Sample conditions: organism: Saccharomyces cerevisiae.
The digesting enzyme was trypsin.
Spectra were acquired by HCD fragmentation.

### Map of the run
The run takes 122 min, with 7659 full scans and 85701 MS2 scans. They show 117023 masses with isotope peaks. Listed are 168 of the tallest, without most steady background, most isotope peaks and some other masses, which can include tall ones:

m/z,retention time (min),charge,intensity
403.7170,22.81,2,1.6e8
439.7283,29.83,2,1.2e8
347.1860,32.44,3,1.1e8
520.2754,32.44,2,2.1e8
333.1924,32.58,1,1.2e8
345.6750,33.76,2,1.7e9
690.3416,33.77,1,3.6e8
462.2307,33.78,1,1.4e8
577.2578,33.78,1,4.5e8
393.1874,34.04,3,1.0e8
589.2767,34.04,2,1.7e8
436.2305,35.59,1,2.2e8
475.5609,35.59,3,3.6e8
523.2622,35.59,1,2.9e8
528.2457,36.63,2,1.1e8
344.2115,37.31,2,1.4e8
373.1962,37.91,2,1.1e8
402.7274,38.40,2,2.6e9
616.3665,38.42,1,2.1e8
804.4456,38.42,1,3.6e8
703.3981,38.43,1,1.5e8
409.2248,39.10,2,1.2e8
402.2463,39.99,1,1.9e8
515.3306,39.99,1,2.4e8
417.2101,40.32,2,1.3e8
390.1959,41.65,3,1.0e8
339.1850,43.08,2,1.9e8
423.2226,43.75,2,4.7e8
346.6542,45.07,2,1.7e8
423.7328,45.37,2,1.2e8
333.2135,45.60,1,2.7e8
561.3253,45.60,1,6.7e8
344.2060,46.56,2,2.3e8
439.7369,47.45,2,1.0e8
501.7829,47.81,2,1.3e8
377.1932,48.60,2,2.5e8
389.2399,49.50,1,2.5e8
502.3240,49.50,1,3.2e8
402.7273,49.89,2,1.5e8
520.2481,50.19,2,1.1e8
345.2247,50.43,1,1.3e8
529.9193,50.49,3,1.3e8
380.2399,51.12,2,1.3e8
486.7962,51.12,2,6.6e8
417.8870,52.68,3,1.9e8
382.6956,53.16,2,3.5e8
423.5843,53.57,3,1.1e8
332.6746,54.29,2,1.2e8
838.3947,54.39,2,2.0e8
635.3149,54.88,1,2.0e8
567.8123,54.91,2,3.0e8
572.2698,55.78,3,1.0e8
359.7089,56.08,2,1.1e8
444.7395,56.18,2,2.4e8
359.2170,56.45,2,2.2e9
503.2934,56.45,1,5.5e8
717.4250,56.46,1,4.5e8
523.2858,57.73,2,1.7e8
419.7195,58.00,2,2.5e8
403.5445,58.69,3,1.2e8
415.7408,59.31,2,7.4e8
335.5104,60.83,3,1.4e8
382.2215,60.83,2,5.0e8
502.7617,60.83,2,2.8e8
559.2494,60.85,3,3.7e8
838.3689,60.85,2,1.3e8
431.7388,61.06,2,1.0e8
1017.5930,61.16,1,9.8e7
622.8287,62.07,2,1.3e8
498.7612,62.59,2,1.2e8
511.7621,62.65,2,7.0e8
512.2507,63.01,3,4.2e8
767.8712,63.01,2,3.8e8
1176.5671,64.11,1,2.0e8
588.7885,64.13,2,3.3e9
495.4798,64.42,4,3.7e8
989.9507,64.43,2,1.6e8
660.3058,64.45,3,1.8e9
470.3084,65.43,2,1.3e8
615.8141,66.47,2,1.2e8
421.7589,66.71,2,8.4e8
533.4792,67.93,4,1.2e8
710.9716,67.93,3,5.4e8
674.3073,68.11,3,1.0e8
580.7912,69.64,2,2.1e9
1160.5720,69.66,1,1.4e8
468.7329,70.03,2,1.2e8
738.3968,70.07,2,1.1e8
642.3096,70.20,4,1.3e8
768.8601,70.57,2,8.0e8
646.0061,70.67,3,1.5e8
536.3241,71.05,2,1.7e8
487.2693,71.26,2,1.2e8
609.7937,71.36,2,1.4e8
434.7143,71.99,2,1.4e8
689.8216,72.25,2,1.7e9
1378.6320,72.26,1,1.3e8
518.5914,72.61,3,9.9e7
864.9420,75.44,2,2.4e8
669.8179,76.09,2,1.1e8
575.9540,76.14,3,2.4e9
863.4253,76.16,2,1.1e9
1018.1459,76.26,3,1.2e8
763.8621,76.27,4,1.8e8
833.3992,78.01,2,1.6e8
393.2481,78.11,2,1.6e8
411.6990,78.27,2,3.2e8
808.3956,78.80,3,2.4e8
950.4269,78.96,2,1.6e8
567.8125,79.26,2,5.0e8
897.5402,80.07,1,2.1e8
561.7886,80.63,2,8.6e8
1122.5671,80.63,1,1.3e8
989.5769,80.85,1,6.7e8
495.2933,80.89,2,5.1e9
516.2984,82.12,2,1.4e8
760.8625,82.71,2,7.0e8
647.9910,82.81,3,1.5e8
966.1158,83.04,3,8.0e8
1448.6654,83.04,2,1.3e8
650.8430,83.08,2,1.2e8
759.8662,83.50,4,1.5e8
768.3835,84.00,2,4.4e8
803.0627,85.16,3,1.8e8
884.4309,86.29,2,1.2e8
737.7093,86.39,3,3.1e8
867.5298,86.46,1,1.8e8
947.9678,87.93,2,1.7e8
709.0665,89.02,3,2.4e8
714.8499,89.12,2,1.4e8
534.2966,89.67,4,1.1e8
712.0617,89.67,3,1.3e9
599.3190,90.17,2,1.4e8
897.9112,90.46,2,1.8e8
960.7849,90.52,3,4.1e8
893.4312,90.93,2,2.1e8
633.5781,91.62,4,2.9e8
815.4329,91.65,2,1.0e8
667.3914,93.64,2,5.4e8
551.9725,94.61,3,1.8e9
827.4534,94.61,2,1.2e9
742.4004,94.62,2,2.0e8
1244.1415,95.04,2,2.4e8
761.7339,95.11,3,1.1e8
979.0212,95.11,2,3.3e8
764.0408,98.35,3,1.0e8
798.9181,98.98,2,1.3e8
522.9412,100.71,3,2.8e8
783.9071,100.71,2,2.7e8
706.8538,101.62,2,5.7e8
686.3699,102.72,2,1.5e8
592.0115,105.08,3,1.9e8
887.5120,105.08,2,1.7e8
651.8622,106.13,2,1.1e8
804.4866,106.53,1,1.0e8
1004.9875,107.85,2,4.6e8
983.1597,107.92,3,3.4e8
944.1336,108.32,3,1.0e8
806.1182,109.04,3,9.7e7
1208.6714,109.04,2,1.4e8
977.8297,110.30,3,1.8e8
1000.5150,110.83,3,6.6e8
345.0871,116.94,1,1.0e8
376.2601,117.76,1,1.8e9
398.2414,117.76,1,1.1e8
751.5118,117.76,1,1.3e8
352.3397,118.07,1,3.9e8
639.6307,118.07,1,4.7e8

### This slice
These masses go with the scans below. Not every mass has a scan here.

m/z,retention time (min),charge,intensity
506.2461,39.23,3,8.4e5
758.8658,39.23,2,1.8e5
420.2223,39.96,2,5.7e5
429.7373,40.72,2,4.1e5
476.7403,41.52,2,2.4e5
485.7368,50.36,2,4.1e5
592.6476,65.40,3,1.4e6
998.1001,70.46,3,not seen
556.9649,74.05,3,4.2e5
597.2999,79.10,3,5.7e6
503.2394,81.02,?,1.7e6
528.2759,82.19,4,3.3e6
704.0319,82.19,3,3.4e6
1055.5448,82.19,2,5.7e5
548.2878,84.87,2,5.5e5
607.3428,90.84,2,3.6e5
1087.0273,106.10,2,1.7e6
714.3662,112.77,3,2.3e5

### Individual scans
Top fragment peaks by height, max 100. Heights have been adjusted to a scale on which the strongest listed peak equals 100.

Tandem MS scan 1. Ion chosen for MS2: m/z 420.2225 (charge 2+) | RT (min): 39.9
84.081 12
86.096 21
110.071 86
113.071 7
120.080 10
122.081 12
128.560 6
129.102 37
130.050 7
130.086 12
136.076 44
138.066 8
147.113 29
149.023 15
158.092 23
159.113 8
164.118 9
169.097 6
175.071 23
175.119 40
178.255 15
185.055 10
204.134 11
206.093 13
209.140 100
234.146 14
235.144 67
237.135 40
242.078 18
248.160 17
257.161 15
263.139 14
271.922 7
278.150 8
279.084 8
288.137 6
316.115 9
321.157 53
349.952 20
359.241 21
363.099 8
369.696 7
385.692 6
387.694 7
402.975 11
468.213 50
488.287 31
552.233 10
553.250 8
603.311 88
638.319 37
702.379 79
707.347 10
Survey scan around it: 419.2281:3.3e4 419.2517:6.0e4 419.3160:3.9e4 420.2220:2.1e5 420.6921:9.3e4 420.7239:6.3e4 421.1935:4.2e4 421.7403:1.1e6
Call: HVDEAIR
Certainty: high
Other contenders: none
Ion assignments: 175.119 is y1, 359.241 is y3, 488.287 is y4, 603.311 is y5, 702.379 is y6, 237.135 is b2, 158.092 is y1-NH3, 209.140 is a2, 316.115 is DEA internal, 86.096 is imm(L/I), 110.071 is imm(H)

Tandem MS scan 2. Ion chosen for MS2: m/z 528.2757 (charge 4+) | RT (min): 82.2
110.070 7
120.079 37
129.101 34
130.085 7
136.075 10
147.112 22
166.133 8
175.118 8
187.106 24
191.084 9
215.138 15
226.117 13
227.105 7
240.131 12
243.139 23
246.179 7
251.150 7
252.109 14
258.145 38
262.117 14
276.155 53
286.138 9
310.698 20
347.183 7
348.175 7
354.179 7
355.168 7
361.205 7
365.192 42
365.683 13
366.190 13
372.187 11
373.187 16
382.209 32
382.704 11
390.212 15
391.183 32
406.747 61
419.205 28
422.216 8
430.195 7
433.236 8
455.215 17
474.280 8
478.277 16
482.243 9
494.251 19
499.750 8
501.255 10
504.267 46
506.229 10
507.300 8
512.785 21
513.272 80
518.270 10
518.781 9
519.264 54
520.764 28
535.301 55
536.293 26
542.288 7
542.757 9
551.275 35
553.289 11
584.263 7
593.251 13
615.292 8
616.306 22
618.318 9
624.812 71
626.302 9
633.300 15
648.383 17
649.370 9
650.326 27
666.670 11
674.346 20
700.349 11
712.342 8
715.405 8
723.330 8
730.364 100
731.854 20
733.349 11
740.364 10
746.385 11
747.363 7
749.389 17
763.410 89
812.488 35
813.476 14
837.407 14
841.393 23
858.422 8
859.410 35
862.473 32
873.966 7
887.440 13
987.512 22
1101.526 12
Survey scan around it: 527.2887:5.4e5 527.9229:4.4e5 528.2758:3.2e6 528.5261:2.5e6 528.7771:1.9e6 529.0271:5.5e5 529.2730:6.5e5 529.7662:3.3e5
Call: INHLGLDVFNKEPEIDEK
Certainty: high
Other contenders: none
Ion assignments: 147.112 is y1, 276.155 is y2, 391.183 is y3, 504.267 is y4, 633.300 is y5, 730.364 is y6, 365.683 is y6++, 859.410 is y7, 987.512 is y8, 494.251 is y8++, 1101.526 is y9, 551.275 is y9++, 624.812 is y10++, 674.346 is y11++, 731.854 is y12++, 365.192 is b3, 478.277 is b4, 535.301 is b5, 648.383 is b6, 763.410 is b7, 382.209 is b7++, 862.473 is b8, 129.101 is y1-H2O, 130.085 is y1-NH3, 258.145 is y2-H2O, 615.292 is y5-H2O, 712.342 is y6-H2O, 841.393 is y7-H2O, 542.757 is y9-NH3++, 616.306 is y10-NH3++, 723.330 is y12-NH3++, 347.183 is b3-H2O, 518.270 is b5-NH3, 746.385 is b7-NH3, 553.289 is b10-H2O++, 507.300 is a5, 227.105 is EP internal, 251.150 is HL internal, 252.109 is NH internal, 262.117 is FN internal, 286.138 is GLD internal, 354.179 is NKE-H2O internal, 372.187 is NKE internal, 390.212 is FNK internal, 422.216 is NHLG internal, 455.215 is PEID internal, 110.070 is imm(H), 120.079 is imm(F)

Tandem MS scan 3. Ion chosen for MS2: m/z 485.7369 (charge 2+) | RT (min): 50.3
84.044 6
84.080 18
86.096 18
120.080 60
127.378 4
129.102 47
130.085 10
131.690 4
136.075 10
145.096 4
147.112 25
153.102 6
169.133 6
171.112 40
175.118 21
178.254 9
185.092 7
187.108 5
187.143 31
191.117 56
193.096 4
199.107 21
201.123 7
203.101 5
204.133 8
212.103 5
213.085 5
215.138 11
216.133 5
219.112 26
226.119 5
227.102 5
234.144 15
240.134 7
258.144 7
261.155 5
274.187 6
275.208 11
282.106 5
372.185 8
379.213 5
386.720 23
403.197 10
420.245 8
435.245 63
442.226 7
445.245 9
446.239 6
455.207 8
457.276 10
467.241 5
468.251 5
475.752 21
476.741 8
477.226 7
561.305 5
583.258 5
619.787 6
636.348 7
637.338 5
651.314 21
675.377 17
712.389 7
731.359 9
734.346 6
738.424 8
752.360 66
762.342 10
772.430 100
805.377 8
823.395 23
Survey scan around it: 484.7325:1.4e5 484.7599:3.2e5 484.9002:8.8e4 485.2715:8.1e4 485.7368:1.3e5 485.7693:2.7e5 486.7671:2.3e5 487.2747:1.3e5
Call: FATGC[+71.0371]SVSK
Certainty: fairly high
Other contenders: none
Ion assignments: 147.112 is y1, 234.144 is y2, 420.245 is y4, 651.314 is y6, 752.360 is y7, 823.395 is y8, 219.112 is b2, 129.102 is y1-H2O, 130.085 is y1-NH3, 216.133 is y2-H2O, 734.346 is y7-H2O, 805.377 is y8-H2O, 403.197 is y8-H2O++, 191.117 is a2, 477.226 is precursor-NH3++, 84.080 is imm(K-NH3), 120.080 is imm(F)

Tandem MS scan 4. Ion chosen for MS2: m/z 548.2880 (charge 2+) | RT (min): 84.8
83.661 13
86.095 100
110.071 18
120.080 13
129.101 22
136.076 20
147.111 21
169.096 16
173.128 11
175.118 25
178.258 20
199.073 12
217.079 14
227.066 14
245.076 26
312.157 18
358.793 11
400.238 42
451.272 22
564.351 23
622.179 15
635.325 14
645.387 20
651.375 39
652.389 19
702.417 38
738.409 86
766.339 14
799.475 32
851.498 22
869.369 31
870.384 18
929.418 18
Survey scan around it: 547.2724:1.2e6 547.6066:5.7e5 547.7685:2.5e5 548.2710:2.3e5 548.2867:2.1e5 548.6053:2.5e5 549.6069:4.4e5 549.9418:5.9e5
Call: EDISSLYLR
Certainty: high
Other contenders: none
Ion assignments: 175.118 is y1, 451.272 is y3, 564.351 is y4, 651.375 is y5, 738.409 is y6, 851.498 is y7, 245.076 is b2, 227.066 is b2-H2O, 217.079 is a2, 86.095 is imm(L/I), 136.076 is imm(Y)

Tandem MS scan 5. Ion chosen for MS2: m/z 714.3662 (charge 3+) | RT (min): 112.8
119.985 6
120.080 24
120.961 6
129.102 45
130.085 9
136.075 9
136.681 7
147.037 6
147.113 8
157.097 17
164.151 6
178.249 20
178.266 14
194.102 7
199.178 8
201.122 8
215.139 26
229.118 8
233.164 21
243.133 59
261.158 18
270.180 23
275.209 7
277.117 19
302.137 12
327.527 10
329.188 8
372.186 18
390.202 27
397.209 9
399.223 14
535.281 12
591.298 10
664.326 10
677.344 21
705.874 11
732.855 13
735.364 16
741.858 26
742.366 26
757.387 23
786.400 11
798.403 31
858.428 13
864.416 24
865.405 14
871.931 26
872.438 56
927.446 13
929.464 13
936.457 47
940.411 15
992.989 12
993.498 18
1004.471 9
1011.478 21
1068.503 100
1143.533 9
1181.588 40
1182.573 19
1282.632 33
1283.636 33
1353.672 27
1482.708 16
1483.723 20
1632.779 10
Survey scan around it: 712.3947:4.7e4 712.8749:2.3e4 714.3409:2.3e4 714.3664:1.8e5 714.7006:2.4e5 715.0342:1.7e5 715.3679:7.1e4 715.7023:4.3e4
Call: GVIEFLEATLGFEAEEMKK
Certainty: high
Other contenders: none
Ion assignments: 147.113 is y1, 275.209 is y2, 535.281 is y4, 664.326 is y5, 735.364 is y6, 864.416 is y7, 1011.478 is y8, 1068.503 is y9, 1181.588 is y10, 591.298 is y10++, 1282.632 is y11, 1353.672 is y12, 677.344 is y12++, 1482.708 is y13, 741.858 is y13++, 798.403 is y14++, 871.931 is y15++, 936.457 is y16++, 992.989 is y17++, 157.097 is b2, 270.180 is b3, 399.223 is b4, 130.085 is y1-NH3, 732.855 is y13-H2O++, 927.446 is y16-H2O++, 129.102 is a2, 215.139 is TL internal, 233.164 is FL-CO internal, 243.133 is IE internal, 261.158 is FL internal, 277.117 is EF internal, 390.202 is IEF internal, 120.080 is imm(F), 742.366 is y13++ 13C, 993.498 is y17++ 13C, 1283.636 is y11 13C, 1483.723 is y13 13C

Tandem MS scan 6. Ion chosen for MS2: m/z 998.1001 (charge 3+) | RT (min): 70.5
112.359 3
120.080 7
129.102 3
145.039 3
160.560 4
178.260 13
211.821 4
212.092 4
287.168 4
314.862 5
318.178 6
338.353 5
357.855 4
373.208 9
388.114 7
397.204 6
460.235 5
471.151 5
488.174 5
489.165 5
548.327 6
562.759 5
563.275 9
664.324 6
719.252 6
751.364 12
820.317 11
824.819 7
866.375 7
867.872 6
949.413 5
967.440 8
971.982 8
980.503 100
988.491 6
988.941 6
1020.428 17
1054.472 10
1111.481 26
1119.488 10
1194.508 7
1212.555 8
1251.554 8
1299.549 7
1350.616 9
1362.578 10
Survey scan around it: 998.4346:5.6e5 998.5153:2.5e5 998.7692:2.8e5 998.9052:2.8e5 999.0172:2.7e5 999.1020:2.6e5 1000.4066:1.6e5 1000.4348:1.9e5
Call: LGFDM[+15.9949]SANHYVVNDNSTGSTDSTGSTGNK
Certainty: fairly high
Other contenders: none
Ion assignments: 563.275 is y6, 664.324 is y7, 751.364 is y8, 866.375 is y9, 967.440 is y10, 1054.472 is y11, 1111.481 is y12, 1212.555 is y13, 1299.549 is y14, 318.178 is b3, 1251.554 is b11, 1350.616 is b12, 129.102 is y1-H2O, 949.413 is y10-H2O, 1194.508 is y13-H2O, 1119.488 is y22-NH3++, 120.080 is imm(F)

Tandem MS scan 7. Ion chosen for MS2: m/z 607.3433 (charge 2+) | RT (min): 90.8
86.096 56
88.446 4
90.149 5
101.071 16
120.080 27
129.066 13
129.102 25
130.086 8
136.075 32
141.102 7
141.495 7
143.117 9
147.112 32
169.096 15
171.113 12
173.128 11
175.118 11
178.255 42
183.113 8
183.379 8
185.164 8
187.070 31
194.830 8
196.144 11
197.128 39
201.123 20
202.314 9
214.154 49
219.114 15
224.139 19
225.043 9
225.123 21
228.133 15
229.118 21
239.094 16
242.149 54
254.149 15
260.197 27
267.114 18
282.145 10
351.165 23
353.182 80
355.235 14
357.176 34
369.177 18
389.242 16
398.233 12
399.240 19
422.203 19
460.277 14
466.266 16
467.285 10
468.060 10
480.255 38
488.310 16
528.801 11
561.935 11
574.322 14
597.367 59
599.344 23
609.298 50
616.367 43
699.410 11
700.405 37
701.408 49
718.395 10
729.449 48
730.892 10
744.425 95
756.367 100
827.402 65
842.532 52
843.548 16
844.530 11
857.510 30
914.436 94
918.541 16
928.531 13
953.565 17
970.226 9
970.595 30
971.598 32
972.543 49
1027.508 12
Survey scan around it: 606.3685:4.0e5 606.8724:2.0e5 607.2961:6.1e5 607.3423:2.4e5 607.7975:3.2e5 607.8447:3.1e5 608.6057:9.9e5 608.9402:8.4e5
Call: GALDIGINLAEK
Certainty: high
Other contenders: none
Ion assignments: 147.112 is y1, 460.277 is y4, 574.322 is y5, 744.425 is y7, 857.510 is y8, 972.543 is y9, 129.066 is b2, 242.149 is b3, 357.176 is b4, 129.102 is y1-H2O, 130.086 is y1-NH3, 224.139 is b3-H2O, 101.071 is a2, 214.154 is a3, 86.096 is imm(L/I)
Probably co-isolated: EGLSAFEFASR, charge 2, m/z 607.30; its peaks: 175.118 is y1, 187.070 is b2, 480.255 is y4, 609.298 is y5, 756.367 is y6, 827.402 is y7, 914.436 is y8

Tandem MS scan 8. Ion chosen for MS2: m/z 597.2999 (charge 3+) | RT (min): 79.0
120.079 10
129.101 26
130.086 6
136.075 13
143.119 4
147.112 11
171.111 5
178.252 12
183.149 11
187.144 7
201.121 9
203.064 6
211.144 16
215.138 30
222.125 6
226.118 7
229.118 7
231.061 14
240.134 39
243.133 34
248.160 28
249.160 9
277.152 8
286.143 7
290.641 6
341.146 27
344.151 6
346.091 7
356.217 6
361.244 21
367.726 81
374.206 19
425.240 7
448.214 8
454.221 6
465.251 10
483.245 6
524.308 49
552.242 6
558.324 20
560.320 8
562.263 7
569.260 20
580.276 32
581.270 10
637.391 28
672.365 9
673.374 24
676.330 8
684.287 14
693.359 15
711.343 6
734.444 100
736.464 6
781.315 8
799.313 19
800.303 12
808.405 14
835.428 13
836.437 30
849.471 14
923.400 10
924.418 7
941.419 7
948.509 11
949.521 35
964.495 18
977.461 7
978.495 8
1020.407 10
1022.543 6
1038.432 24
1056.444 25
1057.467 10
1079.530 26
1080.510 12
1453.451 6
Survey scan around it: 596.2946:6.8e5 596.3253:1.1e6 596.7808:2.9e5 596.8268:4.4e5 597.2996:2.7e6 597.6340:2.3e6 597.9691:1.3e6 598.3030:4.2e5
Call: EKPQDLDDDPLYLTK
Certainty: high
Other contenders: none
Ion assignments: 147.112 is y1, 248.160 is y2, 361.244 is y3, 524.308 is y4, 637.391 is y5, 734.444 is y6, 367.726 is y6++, 849.471 is y7, 425.240 is y7++, 964.495 is y8, 1079.530 is y9, 941.419 is b8, 1056.444 is b9, 129.101 is y1-H2O, 130.086 is y1-NH3, 240.134 is b2-H2O, 465.251 is b4-H2O, 580.276 is b5-H2O, 290.641 is b5-H2O++, 693.359 is b6-H2O, 923.400 is b8-H2O, 1038.432 is b9-H2O, 183.149 is PL-CO internal, 187.144 is LT-CO internal, 201.121 is DL-CO internal, 203.064 is DD-CO internal, 211.144 is PL internal, 215.138 is LT internal, 226.118 is PQ internal, 229.118 is DL internal, 231.061 is DD internal, 249.160 is LY-CO internal, 277.152 is LY internal, 341.146 is PQD internal, 374.206 is PLY internal, 569.260 is PQDLD internal, 684.287 is PQDLDD internal, 136.075 is imm(Y)

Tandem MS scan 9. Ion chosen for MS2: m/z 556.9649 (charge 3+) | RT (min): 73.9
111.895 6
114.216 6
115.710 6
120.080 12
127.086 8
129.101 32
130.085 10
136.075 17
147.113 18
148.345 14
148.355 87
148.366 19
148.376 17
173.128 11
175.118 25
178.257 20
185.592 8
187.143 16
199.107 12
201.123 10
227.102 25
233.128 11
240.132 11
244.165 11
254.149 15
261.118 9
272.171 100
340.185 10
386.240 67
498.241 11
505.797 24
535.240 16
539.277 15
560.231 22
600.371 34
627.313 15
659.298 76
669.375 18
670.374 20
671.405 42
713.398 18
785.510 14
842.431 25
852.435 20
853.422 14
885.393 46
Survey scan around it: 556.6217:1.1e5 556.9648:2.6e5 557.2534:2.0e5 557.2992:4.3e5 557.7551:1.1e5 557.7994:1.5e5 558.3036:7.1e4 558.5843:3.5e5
Call: KNDSDVPELATIPAAK
Certainty: fairly high
Other contenders: none
Ion assignments: 147.113 is y1, 386.240 is y4, 600.371 is y6, 671.405 is y7, 505.797 is y10++, 560.231 is b5, 659.298 is b6, 885.393 is b8, 129.101 is y1-H2O, 130.085 is y1-NH3, 201.123 is y2-NH3, 240.132 is PAA internal, 340.185 is PEL internal

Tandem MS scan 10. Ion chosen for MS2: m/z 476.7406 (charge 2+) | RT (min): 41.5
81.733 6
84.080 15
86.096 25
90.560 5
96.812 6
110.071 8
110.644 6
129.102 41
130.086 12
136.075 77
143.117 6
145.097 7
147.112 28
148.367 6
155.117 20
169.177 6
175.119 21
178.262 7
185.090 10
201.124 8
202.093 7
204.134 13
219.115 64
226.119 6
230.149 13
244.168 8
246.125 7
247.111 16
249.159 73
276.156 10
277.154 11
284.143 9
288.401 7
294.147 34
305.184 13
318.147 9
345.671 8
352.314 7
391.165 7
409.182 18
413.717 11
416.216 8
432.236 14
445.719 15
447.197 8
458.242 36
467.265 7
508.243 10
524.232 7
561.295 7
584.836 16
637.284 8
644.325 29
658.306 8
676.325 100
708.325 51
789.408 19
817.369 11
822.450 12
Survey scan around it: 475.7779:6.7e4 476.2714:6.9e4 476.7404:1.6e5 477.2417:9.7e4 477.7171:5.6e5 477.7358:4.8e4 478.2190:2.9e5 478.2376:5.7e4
Call: YIDQQTGK
Certainty: high
Other contenders: none
Ion assignments: 147.112 is y1, 204.134 is y2, 305.184 is y3, 561.295 is y5, 676.325 is y6, 789.408 is y7, 277.154 is b2, 129.102 is y1-H2O, 130.086 is y1-NH3, 416.216 is y4-NH3, 249.159 is a2, 84.080 is imm(K-NH3), 86.096 is imm(L/I), 136.075 is imm(Y)

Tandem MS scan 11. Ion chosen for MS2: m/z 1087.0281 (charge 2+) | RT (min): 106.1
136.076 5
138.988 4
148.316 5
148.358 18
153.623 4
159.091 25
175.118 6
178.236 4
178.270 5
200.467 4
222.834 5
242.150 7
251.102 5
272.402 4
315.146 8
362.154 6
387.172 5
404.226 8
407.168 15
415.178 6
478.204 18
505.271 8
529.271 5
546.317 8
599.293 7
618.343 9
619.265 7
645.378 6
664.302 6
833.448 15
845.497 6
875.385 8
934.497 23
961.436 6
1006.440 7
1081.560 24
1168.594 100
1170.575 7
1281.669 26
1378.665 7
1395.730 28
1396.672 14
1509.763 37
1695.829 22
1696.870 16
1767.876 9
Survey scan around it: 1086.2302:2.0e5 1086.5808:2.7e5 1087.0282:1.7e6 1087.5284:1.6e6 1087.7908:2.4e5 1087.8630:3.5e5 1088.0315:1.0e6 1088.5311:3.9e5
Call: YGWAWNNISFTSQLTQTR
Certainty: high
Other contenders: none
Ion assignments: 175.118 is y1, 404.226 is y3, 505.271 is y4, 833.448 is y7, 934.497 is y8, 1081.560 is y9, 1168.594 is y10, 1281.669 is y11, 1395.730 is y12, 1509.763 is y13, 1695.829 is y14, 407.168 is b3, 478.204 is b4, 242.150 is QL internal, 315.146 is GWA internal, 136.076 is imm(Y), 159.091 is imm(W)

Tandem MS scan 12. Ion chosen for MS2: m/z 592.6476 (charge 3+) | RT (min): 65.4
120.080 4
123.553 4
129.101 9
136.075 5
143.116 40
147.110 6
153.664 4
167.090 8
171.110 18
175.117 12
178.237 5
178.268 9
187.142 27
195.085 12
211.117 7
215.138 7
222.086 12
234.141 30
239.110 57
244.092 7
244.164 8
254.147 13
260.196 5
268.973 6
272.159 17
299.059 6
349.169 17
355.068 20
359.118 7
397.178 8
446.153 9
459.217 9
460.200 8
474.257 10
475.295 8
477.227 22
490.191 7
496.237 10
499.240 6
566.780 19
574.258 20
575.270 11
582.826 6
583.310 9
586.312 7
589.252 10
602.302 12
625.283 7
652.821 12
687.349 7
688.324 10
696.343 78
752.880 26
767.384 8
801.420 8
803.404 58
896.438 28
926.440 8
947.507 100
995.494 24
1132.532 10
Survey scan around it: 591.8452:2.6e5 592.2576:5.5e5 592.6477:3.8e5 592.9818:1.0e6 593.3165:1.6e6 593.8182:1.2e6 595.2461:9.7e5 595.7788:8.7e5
Call: GITISTAHVEYETAKR
Certainty: high
Other contenders: none
Ion assignments: 175.117 is y1, 475.295 is y4, 767.384 is y6, 896.438 is y7, 995.494 is y8, 566.780 is y9++, 602.302 is y10++, 652.821 is y11++, 696.343 is y12++, 752.880 is y13++, 803.404 is y14++, 171.110 is b2, 272.159 is b3, 254.147 is b3-H2O, 143.116 is a2, 244.164 is a3, 397.178 is STAH internal, 136.075 is imm(Y)

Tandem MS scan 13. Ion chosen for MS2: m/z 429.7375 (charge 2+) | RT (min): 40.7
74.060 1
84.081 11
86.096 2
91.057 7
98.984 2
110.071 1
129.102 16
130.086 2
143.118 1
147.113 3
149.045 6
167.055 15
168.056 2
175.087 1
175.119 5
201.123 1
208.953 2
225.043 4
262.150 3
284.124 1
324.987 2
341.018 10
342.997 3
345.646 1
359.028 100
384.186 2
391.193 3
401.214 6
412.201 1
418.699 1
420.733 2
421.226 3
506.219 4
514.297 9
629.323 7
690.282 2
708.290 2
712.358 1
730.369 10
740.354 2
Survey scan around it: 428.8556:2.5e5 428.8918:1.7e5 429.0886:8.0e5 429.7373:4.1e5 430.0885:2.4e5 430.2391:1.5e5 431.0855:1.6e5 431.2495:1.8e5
Call: KTDIPER
Certainty: high
Other contenders: none
Ion assignments: 175.119 is y1, 401.214 is y3, 514.297 is y4, 629.323 is y5, 730.369 is y6, 384.186 is y3-NH3, 712.358 is y6-H2O, 420.733 is precursor-H2O++, 421.226 is precursor-NH3++, 74.060 is imm(T), 84.081 is imm(K-NH3), 86.096 is imm(L/I)

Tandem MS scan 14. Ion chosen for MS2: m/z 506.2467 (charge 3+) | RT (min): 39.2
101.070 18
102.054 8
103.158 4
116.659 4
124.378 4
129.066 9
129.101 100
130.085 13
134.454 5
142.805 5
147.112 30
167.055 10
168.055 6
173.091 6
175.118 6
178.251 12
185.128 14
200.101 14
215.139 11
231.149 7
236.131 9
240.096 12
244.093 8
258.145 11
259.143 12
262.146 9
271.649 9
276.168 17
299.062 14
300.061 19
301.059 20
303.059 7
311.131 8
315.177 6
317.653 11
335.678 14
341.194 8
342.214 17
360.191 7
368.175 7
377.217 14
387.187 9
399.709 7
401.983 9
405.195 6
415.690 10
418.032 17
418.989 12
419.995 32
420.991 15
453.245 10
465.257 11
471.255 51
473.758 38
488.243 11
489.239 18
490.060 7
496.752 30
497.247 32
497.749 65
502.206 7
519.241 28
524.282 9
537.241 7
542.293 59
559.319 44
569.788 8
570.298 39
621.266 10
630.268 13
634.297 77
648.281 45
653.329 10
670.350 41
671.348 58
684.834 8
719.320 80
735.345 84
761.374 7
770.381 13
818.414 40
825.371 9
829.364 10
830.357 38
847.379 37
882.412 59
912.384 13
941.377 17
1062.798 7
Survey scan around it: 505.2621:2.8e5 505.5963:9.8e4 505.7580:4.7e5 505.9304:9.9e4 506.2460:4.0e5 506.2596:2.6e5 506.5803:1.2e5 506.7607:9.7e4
Call: KGGVEAQQAENEEK
Certainty: high
Other contenders: none
Ion assignments: 147.112 is y1, 405.195 is y3, 519.241 is y4, 648.281 is y5, 719.320 is y6, 847.379 is y7, 342.214 is b4, 471.255 is b5, 236.131 is b5++, 542.293 is b6, 271.649 is b6++, 670.350 is b7, 335.678 is b7++, 399.709 is b8++, 129.101 is y1-H2O, 130.085 is y1-NH3, 258.145 is y2-H2O, 387.187 is y3-H2O, 630.268 is y5-H2O, 829.364 is y7-H2O, 830.357 is y7-NH3, 453.245 is b5-H2O, 524.282 is b6-H2O, 653.329 is b7-NH3, 101.070 is imm(Q), 102.054 is imm(E)

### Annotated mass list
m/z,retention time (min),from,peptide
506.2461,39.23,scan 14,KGGVEAQQAENEEK
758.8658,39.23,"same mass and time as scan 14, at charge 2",KGGVEAQQAENEEK
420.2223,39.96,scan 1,HVDEAIR
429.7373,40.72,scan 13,KTDIPER
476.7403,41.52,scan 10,YIDQQTGK
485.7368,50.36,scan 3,FATGC[+71.0371]SVSK
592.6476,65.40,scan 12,GITISTAHVEYETAKR
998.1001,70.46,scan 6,LGFDM[+15.9949]SANHYVVNDNSTGSTDSTGSTGNK
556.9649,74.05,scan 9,KNDSDVPELATIPAAK
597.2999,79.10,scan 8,EKPQDLDDDPLYLTK
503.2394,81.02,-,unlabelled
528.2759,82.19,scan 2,INHLGLDVFNKEPEIDEK
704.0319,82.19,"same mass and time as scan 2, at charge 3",INHLGLDVFNKEPEIDEK
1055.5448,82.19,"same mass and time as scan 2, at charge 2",INHLGLDVFNKEPEIDEK
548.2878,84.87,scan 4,EDISSLYLR
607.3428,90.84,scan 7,GALDIGINLAEK
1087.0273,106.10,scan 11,YGWAWNNISFTSQLTQTR
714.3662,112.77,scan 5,GVIEFLEATLGFEAEEMKK